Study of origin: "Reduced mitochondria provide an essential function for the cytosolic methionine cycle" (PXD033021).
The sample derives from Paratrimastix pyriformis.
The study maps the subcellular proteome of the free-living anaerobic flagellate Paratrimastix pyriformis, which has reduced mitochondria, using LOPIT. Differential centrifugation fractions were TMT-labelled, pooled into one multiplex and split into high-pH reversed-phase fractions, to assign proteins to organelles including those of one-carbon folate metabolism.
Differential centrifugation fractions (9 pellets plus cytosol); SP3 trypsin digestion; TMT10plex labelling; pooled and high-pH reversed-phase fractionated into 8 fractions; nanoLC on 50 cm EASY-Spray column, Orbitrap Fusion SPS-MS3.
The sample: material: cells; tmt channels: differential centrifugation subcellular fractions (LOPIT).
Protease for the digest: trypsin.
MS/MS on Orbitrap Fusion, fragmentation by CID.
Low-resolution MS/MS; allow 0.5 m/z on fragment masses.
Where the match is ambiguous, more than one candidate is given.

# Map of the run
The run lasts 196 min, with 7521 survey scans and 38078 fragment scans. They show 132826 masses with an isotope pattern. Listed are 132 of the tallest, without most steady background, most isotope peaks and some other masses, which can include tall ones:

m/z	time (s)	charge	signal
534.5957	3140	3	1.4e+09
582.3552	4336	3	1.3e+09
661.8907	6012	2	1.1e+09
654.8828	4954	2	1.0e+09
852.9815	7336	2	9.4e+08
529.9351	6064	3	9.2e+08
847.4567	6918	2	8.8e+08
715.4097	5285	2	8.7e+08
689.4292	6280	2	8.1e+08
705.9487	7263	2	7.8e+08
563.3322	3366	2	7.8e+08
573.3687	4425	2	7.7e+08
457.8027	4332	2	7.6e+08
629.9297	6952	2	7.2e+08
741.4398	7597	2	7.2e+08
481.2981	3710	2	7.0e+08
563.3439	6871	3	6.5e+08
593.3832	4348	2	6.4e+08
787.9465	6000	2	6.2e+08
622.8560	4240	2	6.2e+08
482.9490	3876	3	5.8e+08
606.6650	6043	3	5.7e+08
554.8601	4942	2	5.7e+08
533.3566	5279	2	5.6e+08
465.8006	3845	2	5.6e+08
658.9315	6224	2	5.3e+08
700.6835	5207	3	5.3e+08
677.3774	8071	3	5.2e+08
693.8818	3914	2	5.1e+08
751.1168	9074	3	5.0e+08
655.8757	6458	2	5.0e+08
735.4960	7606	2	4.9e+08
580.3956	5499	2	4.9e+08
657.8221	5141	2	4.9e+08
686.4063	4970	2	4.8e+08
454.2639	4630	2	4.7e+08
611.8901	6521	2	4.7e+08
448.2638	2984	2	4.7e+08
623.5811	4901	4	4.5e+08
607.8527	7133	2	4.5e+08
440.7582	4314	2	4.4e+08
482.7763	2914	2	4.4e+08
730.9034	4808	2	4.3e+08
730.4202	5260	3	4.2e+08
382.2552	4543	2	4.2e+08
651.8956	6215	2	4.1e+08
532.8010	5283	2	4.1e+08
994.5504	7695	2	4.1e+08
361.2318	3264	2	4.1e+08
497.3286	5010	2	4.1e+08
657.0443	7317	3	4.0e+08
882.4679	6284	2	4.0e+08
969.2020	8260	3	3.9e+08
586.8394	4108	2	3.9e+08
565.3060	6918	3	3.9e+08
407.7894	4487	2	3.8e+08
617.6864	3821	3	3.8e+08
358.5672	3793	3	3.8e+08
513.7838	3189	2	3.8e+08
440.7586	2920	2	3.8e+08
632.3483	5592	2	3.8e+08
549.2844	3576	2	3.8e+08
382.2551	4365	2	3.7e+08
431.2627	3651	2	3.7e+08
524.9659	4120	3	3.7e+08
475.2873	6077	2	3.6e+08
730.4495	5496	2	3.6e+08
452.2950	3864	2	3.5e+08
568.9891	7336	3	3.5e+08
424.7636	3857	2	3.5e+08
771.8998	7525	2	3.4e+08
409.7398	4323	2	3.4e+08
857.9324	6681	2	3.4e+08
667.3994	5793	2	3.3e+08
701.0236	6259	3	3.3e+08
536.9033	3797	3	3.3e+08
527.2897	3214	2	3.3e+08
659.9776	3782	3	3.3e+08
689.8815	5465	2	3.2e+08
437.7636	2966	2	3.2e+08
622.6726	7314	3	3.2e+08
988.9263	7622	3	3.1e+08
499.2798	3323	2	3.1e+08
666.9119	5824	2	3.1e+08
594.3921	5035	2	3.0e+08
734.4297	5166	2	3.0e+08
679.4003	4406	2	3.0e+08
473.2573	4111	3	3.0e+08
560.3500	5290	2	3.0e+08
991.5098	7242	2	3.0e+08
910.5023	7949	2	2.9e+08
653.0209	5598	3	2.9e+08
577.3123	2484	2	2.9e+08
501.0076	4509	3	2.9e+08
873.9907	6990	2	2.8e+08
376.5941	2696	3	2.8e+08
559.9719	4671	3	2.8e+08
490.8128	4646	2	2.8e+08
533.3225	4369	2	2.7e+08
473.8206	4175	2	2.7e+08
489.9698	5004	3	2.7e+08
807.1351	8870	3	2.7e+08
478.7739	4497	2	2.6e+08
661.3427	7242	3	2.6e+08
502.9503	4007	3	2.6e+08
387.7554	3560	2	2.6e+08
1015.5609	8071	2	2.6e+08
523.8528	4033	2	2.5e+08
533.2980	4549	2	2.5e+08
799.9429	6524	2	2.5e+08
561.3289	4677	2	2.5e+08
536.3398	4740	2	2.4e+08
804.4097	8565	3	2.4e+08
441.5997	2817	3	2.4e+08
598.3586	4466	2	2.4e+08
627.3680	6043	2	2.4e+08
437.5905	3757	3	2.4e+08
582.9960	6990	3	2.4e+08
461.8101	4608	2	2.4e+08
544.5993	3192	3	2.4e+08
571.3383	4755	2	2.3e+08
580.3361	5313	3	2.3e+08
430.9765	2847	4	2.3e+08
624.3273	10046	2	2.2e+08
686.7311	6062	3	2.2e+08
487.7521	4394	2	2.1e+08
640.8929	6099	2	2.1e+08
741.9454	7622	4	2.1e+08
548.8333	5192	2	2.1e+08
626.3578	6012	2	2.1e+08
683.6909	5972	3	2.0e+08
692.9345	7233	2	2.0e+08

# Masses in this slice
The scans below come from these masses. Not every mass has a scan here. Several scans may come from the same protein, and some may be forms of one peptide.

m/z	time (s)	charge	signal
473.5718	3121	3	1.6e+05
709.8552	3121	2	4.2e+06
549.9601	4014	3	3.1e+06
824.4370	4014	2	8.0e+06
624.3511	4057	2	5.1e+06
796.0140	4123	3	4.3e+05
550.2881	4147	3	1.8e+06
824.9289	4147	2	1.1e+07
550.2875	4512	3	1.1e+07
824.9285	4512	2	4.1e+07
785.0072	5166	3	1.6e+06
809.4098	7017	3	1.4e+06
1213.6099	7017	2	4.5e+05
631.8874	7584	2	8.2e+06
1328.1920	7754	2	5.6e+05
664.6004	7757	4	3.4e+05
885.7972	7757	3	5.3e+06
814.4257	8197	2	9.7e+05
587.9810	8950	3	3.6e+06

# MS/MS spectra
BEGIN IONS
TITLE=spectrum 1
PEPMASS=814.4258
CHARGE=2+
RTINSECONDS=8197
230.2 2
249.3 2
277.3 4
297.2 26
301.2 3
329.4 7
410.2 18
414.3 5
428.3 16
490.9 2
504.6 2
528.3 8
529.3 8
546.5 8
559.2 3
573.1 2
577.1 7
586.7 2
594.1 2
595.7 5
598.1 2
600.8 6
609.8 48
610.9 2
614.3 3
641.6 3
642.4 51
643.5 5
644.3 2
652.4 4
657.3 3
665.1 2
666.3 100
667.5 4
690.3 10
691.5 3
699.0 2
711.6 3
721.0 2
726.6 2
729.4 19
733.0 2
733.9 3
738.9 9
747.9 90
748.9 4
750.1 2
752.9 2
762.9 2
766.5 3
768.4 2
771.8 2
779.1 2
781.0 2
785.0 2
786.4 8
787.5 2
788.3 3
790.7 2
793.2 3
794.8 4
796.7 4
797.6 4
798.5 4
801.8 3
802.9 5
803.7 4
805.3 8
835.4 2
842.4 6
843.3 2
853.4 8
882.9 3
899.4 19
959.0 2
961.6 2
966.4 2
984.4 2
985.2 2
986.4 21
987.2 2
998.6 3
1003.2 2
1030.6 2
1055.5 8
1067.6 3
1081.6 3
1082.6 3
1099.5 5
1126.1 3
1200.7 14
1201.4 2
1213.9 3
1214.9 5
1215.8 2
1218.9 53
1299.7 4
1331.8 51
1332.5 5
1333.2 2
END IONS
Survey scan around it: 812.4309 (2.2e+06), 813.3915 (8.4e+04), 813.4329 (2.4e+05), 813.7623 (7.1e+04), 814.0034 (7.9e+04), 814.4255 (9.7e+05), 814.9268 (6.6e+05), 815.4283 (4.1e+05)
Leading candidate: [+229.1629]-VVTISGPDGYIYD
Confidence in the match: 0.99
Peak identities:
297.2 → y2
301.2 → a1
329.4 → b1
410.2 → y3
428.3 → b2
529.3 → b3
642.4 → b4
643.5 → b4 M+1
711.6 → b5-H2O
729.4 → b5
768.4 → b6-H2O
786.4 → b6
787.5 → b6 M+1
805.3 → precursor-H2O²⁺
842.4 → y7
843.3 → y7 M+1
899.4 → y8
986.4 → y9
998.6 → b8
1055.5 → b9
1081.6 → y10-H2O
1099.5 → y10
1200.7 → y11 or b10-H2O
1218.9 → b10
1299.7 → y12
1331.8 → b11

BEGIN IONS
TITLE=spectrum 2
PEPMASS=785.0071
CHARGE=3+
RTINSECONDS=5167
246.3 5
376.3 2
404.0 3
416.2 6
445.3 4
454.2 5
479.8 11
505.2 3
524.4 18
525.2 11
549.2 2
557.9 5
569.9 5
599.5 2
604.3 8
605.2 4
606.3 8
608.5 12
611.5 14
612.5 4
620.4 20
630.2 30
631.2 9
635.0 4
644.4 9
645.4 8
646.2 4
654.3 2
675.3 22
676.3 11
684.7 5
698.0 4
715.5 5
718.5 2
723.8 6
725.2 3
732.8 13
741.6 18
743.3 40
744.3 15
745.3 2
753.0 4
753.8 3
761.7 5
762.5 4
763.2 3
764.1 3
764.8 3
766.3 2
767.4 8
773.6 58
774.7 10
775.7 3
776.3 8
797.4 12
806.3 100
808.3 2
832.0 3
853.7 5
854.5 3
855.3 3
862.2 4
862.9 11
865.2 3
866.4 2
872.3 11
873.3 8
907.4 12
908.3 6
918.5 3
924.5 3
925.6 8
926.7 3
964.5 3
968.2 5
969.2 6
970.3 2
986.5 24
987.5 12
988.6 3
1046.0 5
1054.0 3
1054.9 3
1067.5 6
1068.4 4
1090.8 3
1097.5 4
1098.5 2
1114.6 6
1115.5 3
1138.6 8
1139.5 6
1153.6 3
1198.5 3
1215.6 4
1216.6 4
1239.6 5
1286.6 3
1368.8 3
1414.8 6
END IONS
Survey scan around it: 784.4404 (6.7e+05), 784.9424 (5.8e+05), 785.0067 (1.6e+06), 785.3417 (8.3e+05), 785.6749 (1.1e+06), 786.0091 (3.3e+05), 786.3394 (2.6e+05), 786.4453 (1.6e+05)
Leading candidate: [+229.1629]-C[+57.0215]DVAMTC[+57.0215]ATQNELN[-17.0265]GDDAR
Confidence in the match: 0.70
Peak identities:
505.2 → b2
604.3 → b3
605.2 → b3 M+1
608.5 → y11²⁺
611.5 → b9-H2O²⁺
620.4 → b9²⁺
630.2 → y6
631.2 → y6 M+1
675.3 → b4
676.3 → b4 M+1
723.8 → y13²⁺
741.6 → b11²⁺
743.3 → y7
744.3 → y7 M+1
806.3 → b5
862.9 → b13²⁺
872.3 → y8
907.4 → b6
908.3 → b6 M+1
986.5 → y9
987.5 → y9 M+1
1067.5 → b7
1068.4 → b7 M+1
1114.6 → y10
1115.5 → y10 M+1
1138.6 → b8
1139.5 → b8 M+1
1215.6 → y11
1239.6 → b9
1286.6 → y12

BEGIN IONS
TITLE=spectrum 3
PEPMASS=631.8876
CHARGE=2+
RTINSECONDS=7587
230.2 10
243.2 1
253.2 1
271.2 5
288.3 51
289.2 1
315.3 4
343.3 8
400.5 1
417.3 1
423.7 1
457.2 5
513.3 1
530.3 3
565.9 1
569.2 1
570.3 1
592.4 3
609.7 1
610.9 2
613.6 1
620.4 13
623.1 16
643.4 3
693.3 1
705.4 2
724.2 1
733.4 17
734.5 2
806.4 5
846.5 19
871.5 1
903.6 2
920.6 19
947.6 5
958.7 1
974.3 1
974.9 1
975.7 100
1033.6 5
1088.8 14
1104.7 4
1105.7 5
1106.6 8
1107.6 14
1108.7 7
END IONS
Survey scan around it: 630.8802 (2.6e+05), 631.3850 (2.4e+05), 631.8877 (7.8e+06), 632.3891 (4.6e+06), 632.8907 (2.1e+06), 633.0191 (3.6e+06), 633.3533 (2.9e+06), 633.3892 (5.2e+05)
Leading candidate: [+229.1629]-INYLLELR
Confidence in the match: 0.99
Peak identities:
271.2 → y2-NH3
288.3 → y2
315.3 → a1
343.3 → b1
457.2 → b2
530.3 → y4
592.4 → a3
620.4 → b3
623.1 → precursor-H2O²⁺
643.4 → y5
733.4 → b4
734.5 → b4 M+1
806.4 → y6
846.5 → b5
920.6 → y7
947.6 → a6
975.7 → b6
1088.8 → b7

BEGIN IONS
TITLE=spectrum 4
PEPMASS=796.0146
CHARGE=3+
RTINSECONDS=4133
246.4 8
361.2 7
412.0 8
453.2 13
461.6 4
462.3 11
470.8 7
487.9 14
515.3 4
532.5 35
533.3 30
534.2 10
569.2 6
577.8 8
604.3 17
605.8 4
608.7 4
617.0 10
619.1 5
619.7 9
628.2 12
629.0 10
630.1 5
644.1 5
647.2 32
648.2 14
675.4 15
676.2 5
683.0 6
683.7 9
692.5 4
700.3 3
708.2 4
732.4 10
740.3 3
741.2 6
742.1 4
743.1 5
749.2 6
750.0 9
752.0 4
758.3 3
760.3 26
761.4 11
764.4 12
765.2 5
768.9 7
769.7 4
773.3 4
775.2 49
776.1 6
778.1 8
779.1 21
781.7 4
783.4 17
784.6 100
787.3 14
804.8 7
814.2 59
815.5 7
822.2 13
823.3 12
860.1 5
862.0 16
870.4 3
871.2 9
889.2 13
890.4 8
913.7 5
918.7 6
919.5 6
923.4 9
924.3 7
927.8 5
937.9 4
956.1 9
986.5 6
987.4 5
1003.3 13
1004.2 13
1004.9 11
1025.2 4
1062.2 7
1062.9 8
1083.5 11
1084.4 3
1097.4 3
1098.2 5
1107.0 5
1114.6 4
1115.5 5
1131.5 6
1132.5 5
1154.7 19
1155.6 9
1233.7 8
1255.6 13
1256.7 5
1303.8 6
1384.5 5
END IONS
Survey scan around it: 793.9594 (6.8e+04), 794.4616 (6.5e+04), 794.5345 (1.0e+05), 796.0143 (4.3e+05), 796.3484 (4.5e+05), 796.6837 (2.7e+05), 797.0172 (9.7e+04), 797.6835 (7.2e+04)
Leading candidate: [+229.1629]-C[+57.0215]DVAM[+15.9949]TC[+57.0215]ATQNELNGDDAR
Confidence in the match: 0.99
Peak identities:
361.2 → y3
515.3 → y5-H2O
604.3 → b3
617.0 → y11²⁺
628.2 → b9²⁺
647.2 → y6
648.2 → y6 M+1
675.4 → b4
676.2 → b4 M+1
732.4 → y13²⁺
760.3 → y7
761.4 → y7 M+1
814.2 → b12²⁺
822.2 → b5
870.4 → b13²⁺
889.2 → y8
890.4 → y8 M+1
923.4 → b6
956.1 → b15²⁺
1003.3 → y9
1083.5 → b7
1084.4 → b7 M+1
1131.5 → y10
1132.5 → y10 M+1
1255.6 → b9
1256.7 → b9 M+1

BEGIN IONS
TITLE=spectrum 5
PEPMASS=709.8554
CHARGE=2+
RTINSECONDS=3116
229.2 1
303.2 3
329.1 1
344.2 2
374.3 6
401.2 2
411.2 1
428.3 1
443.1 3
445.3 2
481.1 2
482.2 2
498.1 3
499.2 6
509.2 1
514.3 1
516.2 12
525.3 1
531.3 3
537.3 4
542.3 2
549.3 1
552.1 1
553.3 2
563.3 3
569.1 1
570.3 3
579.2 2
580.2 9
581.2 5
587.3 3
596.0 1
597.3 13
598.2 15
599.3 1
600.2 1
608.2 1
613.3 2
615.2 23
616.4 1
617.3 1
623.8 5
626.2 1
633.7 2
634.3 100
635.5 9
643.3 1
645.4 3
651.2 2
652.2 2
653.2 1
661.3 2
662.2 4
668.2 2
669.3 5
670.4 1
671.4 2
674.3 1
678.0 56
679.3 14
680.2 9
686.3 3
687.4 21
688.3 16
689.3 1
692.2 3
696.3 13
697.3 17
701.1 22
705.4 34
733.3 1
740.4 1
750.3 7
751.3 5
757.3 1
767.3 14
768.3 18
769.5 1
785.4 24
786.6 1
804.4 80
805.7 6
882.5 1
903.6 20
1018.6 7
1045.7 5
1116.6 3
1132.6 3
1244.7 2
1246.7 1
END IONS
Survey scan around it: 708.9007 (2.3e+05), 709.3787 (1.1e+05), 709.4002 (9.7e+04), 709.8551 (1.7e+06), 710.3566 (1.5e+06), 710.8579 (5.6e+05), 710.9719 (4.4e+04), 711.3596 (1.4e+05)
Leading candidate: ATNNDVVAPYAQR
Confidence in the match: 0.99
Peak identities:
303.2 → y2
374.3 → y3
401.2 → b4
498.1 → b5-H2O
499.2 → b5-NH3
516.2 → b5
537.3 → y4
587.3 → a6
597.3 → b6-H2O
598.2 → b6-NH3
599.3 → b6-NH3 M+1
615.2 → b6
623.8 → y11²⁺
634.3 → y5
635.5 → y5 M+1
686.3 → a7
687.4 → y6-H2O
696.3 → b7-H2O
697.3 → b7-NH3
701.1 → precursor-H2O²⁺
705.4 → y6
767.3 → b8-H2O
768.3 → b8-NH3
769.5 → b8-NH3 M+1
785.4 → b8
804.4 → y7
903.6 → y8
1018.6 → y9
1116.6 → b11
1132.6 → y10

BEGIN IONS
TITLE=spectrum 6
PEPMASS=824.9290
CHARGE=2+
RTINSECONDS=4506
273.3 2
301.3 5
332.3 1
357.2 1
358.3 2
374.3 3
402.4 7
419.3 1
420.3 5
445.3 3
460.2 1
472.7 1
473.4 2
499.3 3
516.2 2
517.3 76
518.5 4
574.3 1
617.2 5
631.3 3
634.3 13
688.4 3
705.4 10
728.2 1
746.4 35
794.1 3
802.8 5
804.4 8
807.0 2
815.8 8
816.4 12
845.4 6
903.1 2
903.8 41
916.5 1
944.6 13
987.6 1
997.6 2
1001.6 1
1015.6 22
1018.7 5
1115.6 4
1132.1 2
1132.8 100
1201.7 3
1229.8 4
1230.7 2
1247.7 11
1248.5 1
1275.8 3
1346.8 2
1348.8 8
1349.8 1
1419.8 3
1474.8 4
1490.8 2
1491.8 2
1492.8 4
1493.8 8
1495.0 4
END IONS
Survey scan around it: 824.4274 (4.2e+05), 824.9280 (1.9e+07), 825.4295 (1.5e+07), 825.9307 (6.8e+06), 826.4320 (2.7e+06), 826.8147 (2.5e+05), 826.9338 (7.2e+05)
Against scan 5, this peptide measures about 230.15 Da heavier. The peaks in common include scan 5's y5, y6, y7, y8, y9 and y10. Moved by the same mass: that scan's b4 to 631.3, b5 to 746.4, b6 to 845.4, b8 to 1015.6, b11 to 1346.8.
Leading candidate: [+229.1629]-ATN[+0.9840]NDVVAPYAQR
Confidence in the match: 0.90
Not ruled out: [+229.1629]-ATNN[+0.9840]DVVAPYAQR (0.10)
Peak identities (first sequence):
273.3 → a1
301.3 → b1
402.4 → b2
499.3 → b3-H2O
517.3 → b3
518.5 → b3 M+1
631.3 → b4
634.3 → y5
688.4 → y6-NH3
705.4 → y6
746.4 → b5
804.4 → y7
815.8 → precursor-H2O²⁺
845.4 → b6
903.8 → y8
944.6 → b7
997.6 → b8-H2O
1015.6 → b8
1018.7 → y9
1115.6 → y10-NH3
1132.8 → y10
1229.8 → y11-H2O
1247.7 → y11
1275.8 → b10
1346.8 → b11
1348.8 → y12
1349.8 → y12 M+1
1474.8 → b12

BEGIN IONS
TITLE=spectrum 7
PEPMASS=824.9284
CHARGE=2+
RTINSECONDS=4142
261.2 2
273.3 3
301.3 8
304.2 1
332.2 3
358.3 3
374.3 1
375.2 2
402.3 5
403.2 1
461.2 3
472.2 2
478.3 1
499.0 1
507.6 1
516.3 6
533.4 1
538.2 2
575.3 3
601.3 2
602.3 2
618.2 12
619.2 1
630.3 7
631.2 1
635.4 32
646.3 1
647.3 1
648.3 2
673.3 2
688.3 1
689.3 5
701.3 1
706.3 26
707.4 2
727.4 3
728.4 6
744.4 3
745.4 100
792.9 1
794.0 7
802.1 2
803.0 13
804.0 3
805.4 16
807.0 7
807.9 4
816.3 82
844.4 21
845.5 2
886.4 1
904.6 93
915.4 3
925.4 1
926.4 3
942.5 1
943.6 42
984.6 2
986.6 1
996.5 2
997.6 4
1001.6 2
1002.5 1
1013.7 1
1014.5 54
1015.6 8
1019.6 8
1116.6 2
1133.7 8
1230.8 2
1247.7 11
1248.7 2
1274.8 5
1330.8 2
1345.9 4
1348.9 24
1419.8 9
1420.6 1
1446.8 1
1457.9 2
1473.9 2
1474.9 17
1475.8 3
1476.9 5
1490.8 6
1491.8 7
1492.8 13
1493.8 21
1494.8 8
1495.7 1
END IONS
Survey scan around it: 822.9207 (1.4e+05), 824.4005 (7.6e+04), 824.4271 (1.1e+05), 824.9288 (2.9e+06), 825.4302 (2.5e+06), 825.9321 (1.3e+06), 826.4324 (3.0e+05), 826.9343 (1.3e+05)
The same precursor as scan 6, but 6 min earlier. A modification may sit on another residue here, which would move the fragments between the two sites. Shared peaks include scan 6's b1, b2, b12, y11 and y12.
Leading candidate: [+229.1629]-ATNNDVVAPYAQ[+0.9840]R
Confidence in the match: 0.99
Peak identities:
273.3 → a1
301.3 → b1
358.3 → y3-NH3
402.3 → b2
403.2 → b2 M+1
516.3 → b3
630.3 → b4
631.2 → b4 M+1
635.4 → y5
706.3 → y6
707.4 → y6 M+1
727.4 → b5-H2O
728.4 → b5-NH3
745.4 → b5
805.4 → y7
816.3 → precursor-H2O²⁺
844.4 → b6
845.5 → b6 M+1
904.6 → y8
943.6 → b7
997.6 → b8-NH3
1014.5 → b8
1015.6 → b8 M+1
1019.6 → y9
1116.6 → y10-NH3
1133.7 → y10
1230.8 → y11-NH3
1247.7 → y11
1248.7 → y11 M+1
1274.8 → b10
1345.9 → b11
1348.9 → y12
1474.9 → b12
1475.8 → b12 M+1

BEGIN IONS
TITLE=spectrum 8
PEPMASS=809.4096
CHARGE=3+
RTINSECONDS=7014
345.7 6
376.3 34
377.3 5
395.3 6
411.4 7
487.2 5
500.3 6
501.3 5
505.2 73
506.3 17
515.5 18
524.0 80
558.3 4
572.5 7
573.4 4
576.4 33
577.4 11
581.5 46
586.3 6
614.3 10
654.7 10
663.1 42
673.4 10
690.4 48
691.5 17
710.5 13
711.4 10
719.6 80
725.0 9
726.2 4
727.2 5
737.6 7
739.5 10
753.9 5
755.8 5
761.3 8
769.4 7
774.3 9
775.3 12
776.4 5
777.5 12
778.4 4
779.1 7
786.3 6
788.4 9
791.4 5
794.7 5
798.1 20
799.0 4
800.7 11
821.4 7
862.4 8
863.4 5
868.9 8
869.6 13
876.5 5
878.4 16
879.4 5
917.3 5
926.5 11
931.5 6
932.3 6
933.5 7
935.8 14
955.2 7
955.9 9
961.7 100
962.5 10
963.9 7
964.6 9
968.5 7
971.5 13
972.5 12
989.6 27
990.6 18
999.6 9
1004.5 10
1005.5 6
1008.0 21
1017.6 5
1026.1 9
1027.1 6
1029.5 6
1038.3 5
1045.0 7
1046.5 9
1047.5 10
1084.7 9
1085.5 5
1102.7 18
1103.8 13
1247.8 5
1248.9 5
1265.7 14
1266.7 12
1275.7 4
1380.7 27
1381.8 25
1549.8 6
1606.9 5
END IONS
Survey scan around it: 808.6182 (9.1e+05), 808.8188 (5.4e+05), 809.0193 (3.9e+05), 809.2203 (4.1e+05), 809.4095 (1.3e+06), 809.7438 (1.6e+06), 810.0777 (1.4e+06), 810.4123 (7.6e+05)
Leading candidate: VVTISGPDGYIYDPAGMNAEK[+229.1629]
Confidence in the match: 0.99
Peak identities:
345.7 → y4²⁺
376.3 → y1
377.3 → y1 M+1
395.3 → b4-H2O
411.4 → y5²⁺
500.3 → b5
505.2 → y2
506.3 → y2 M+1
524.0 → y8²⁺
576.4 → y3
577.4 → y3 M+1
581.5 → y9²⁺
663.1 → y10²⁺
673.4 → y4-NH3
690.4 → y4
691.5 → y4 M+1
710.5 → y11-H2O²⁺
719.6 → y11²⁺
739.5 → b14²⁺
769.4 → b8
775.3 → b15²⁺
821.4 → y5
868.9 → b17²⁺
878.4 → y6
879.4 → y6 M+1
931.5 → y7-H2O
935.8 → y15²⁺
961.7 → b19²⁺
971.5 → b10-H2O
989.6 → b10
990.6 → b10 M+1
1026.1 → b20²⁺
1029.5 → y8-NH3
1046.5 → y8
1102.7 → b11
1103.8 → b11 M+1
1265.7 → b12
1266.7 → b12 M+1
1380.7 → b13
1381.8 → b13 M+1

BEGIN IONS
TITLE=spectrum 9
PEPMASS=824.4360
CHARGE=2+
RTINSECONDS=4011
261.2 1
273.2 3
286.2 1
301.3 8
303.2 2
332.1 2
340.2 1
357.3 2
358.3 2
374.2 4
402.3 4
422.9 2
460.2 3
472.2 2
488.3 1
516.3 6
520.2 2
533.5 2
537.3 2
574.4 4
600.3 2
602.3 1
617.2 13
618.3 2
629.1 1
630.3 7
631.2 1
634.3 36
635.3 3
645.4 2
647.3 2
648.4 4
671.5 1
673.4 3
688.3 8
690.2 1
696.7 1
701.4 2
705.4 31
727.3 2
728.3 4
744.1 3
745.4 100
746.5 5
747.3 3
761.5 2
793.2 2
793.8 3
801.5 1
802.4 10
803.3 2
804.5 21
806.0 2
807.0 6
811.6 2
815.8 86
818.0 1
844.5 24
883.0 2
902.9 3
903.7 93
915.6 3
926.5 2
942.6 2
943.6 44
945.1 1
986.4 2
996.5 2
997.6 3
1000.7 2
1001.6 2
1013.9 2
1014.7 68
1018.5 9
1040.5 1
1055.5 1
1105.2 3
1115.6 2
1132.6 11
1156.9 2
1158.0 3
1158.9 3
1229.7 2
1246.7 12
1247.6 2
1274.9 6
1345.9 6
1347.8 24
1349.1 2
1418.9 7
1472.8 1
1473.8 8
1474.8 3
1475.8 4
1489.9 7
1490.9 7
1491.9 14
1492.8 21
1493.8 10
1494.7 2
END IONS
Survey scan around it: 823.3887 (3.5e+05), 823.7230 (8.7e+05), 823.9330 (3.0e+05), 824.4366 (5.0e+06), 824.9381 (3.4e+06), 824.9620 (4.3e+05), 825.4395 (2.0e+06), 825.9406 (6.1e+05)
Against scan 5, this peptide measures about 229.16 Da heavier. The peaks in common include scan 5's y3, y4, y5, y6, y7, y8, y9 and y10. Moved by the same mass: that scan's b4 to 630.3, b5 to 745.4, b6 to 844.5, b8 to 1014.7, b11 to 1345.9.
Leading candidate: [+229.1629]-ATNNDVVAPYAQR
Confidence in the match: 0.99
Peak identities:
273.2 → a1
301.3 → b1
303.2 → y2
357.3 → y3-NH3
374.2 → y3
402.3 → b2
516.3 → b3
537.3 → y4
630.3 → b4
631.2 → b4 M+1
634.3 → y5
635.3 → y5 M+1
705.4 → y6
745.4 → b5
746.5 → b5 M+1
804.5 → y7
815.8 → precursor-H2O²⁺
844.5 → b6
903.7 → y8
915.6 → a7
926.5 → b7-NH3
943.6 → b7
996.5 → b8-H2O
997.6 → b8-NH3
1001.6 → y9-NH3
1014.7 → b8
1018.5 → y9
1132.6 → y10
1229.7 → y11-NH3
1246.7 → y11
1247.6 → y11 M+1
1345.9 → b11
1347.8 → y12
1473.8 → b12
1474.8 → b12 M+1

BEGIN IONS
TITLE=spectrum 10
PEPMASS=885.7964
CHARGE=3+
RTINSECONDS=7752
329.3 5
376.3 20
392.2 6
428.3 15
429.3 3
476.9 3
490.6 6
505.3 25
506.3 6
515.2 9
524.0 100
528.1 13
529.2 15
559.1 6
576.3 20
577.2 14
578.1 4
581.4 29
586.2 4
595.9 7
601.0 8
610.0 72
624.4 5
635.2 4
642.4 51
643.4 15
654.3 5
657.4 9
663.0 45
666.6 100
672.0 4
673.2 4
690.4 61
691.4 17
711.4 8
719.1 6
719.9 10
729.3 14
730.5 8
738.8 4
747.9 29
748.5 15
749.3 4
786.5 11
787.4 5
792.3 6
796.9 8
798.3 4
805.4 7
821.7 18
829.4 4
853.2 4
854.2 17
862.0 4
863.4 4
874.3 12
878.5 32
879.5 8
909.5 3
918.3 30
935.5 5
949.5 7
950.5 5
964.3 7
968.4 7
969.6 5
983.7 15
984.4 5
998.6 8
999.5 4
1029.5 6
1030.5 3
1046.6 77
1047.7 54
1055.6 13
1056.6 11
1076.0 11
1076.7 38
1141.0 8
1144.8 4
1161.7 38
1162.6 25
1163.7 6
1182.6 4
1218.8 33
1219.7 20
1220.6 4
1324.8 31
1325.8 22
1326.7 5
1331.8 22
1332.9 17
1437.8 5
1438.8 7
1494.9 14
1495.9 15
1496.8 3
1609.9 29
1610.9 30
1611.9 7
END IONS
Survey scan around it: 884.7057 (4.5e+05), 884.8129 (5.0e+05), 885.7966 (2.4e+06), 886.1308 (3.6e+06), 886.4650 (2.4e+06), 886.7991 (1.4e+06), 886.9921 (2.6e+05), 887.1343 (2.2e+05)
Against scan 8, the neutral mass is about 229.16 Da heavier. Shared peaks include that scan's y4, y5, y6, y8, y8²⁺, y9²⁺, y10²⁺ and y15²⁺. Moved by the same mass: scan 8's b5 to 729.3, b8 to 998.6, b10 to 1218.8, b11 to 1331.8, b12 to 1494.9.
Leading candidate: [+229.1629]-VVTISGPDGYIYDPAGMNAEK[+229.1629]
Confidence in the match: 0.99
Peak identities:
329.3 → b1
376.3 → y1
428.3 → b2
429.3 → b2 M+1
505.3 → y2
506.3 → y2 M+1
524.0 → y8²⁺
529.2 → b3
576.3 → y3
581.4 → y9²⁺
610.0 → b10²⁺
624.4 → b4-H2O
642.4 → b4
643.4 → b4 M+1
657.4 → b11-H2O²⁺
663.0 → y10²⁺
666.6 → b11²⁺
690.4 → y4
691.4 → y4 M+1
711.4 → b5-H2O
729.3 → b5
730.5 → b5 M+1
747.9 → b12²⁺
786.5 → b6
787.4 → b6 M+1
821.7 → y5
829.4 → y13²⁺
854.2 → b14²⁺
878.5 → y6
879.5 → y6 M+1
918.3 → b16²⁺
935.5 → y15²⁺
949.5 → y7
950.5 → y7 M+1
964.3 → y16²⁺
983.7 → b17²⁺
998.6 → b8
999.5 → b8 M+1
1046.6 → y8
1047.7 → y8 M+1
1055.6 → b9
1076.0 → b19²⁺
1161.7 → y9
1162.6 → y9 M+1
1218.8 → b10
1219.7 → b10 M+1
1324.8 → y10
1325.8 → y10 M+1
1331.8 → b11
1332.9 → b11 M+1
1437.8 → y11
1494.9 → b12
1495.9 → b12 M+1
1609.9 → b13
1610.9 → b13 M+1

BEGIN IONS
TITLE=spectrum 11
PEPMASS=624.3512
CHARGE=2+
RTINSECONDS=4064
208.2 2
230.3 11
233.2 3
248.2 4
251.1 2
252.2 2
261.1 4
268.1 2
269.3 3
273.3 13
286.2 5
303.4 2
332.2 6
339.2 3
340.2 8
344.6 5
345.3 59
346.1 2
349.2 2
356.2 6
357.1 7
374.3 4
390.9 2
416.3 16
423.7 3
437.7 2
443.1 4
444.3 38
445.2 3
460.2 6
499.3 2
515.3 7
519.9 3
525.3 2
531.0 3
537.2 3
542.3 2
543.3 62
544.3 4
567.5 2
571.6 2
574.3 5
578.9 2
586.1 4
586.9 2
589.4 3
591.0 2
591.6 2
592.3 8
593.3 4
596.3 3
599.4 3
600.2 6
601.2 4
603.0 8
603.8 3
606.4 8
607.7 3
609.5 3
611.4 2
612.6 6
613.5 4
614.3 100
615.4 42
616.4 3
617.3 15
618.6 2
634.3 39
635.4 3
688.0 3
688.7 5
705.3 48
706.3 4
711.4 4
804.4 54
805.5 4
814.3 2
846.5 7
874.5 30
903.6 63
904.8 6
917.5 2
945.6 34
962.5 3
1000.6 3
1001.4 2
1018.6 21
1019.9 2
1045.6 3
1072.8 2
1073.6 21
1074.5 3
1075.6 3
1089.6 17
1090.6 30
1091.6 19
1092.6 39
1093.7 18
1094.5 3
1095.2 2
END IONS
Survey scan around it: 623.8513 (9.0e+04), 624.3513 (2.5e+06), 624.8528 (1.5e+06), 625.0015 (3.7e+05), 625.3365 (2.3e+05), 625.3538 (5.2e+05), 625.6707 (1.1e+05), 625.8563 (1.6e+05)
Against scan 5, the neutral mass is about 171.01 Da lighter. Shared peaks include scan 5's y3, y5, y6, y7 and y8. Moved by the same mass: that scan's b5 to 345.3 (b1 here), b6 to 444.3 (b2 here), b8 to 614.3 (b4 here), b11 to 945.6 (b7 here).
Leading candidate: [+229.1629]-DVVAPYAQR
Confidence in the match: 0.99
Peak identities:
345.3 → b1
356.2 → y3-H2O
374.3 → y3
416.3 → a2
444.3 → b2
445.2 → b2 M+1
515.3 → a3
525.3 → b3-H2O
543.3 → b3
544.3 → b3 M+1
596.3 → b4-H2O
614.3 → b4
617.3 → y5-NH3
634.3 → y5
635.4 → y5 M+1
705.3 → y6
706.3 → y6 M+1
711.4 → b5
804.4 → y7
805.5 → y7 M+1
846.5 → a6
874.5 → b6
903.6 → y8
904.8 → y8 M+1
945.6 → b7
1045.6 → a8
1073.6 → b8
1074.5 → b8 M+1

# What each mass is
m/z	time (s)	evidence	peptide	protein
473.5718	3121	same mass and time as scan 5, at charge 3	ATNNDVVAPYAQR	Glutamate dehydrogenase (A0ABQ8UHX7)
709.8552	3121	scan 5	ATNNDVVAPYAQR	Glutamate dehydrogenase (A0ABQ8UHX7)
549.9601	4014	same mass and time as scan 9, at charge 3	[+229.1629]-ATNNDVVAPYAQR	Glutamate dehydrogenase (A0ABQ8UHX7)
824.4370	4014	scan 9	[+229.1629]-ATNNDVVAPYAQR	Glutamate dehydrogenase (A0ABQ8UHX7)
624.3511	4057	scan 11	[+229.1629]-DVVAPYAQR	Glutamate dehydrogenase (A0ABQ8UHX7)
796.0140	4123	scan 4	[+229.1629]-C[+57.0215]DVAM[+15.9949]TC[+57.0215]ATQNELNGDDAR	Glutamate dehydrogenase (A0ABQ8UHX7)
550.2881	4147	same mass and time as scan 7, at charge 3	[+229.1629]-ATNNDVVAPYAQ[+0.9840]R	Glutamate dehydrogenase (A0ABQ8UHX7)
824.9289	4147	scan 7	[+229.1629]-ATNNDVVAPYAQ[+0.9840]R	Glutamate dehydrogenase (A0ABQ8UHX7)
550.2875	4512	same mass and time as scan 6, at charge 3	[+229.1629]-ATN[+0.9840]NDVVAPYAQR (site uncertain)	Glutamate dehydrogenase (A0ABQ8UHX7)
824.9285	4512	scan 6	[+229.1629]-ATN[+0.9840]NDVVAPYAQR (site uncertain)	Glutamate dehydrogenase (A0ABQ8UHX7)
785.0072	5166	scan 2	[+229.1629]-C[+57.0215]DVAMTC[+57.0215]ATQNELN[-17.0265]GDDAR (uncertain)	Glutamate dehydrogenase (A0ABQ8UHX7), if the peptide is right
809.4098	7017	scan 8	VVTISGPDGYIYDPAGMNAEK[+229.1629]	Glutamate dehydrogenase (A0ABQ8UHX7)
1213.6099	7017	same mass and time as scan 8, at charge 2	VVTISGPDGYIYDPAGMNAEK[+229.1629]	Glutamate dehydrogenase (A0ABQ8UHX7)
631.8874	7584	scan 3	[+229.1629]-INYLLELR	Glutamate dehydrogenase (A0ABQ8UHX7)
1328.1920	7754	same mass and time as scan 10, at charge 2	[+229.1629]-VVTISGPDGYIYDPAGMNAEK[+229.1629]	Glutamate dehydrogenase (A0ABQ8UHX7)
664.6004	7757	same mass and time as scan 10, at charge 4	[+229.1629]-VVTISGPDGYIYDPAGMNAEK[+229.1629]	Glutamate dehydrogenase (A0ABQ8UHX7)
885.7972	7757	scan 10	[+229.1629]-VVTISGPDGYIYDPAGMNAEK[+229.1629]	Glutamate dehydrogenase (A0ABQ8UHX7)
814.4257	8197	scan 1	[+229.1629]-VVTISGPDGYIYD	Glutamate dehydrogenase (A0ABQ8UHX7)
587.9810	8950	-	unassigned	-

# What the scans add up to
- Scans 1, 3, 4, 5, 6, 7, 8, 9, 10 and 11: 6 peptides of Glutamate dehydrogenase (PAPYR_6291, A0ABQ8UHX7). These scans cover residues 256-297 and 314-332 of its 447 residues. Scan 2 may belong here too.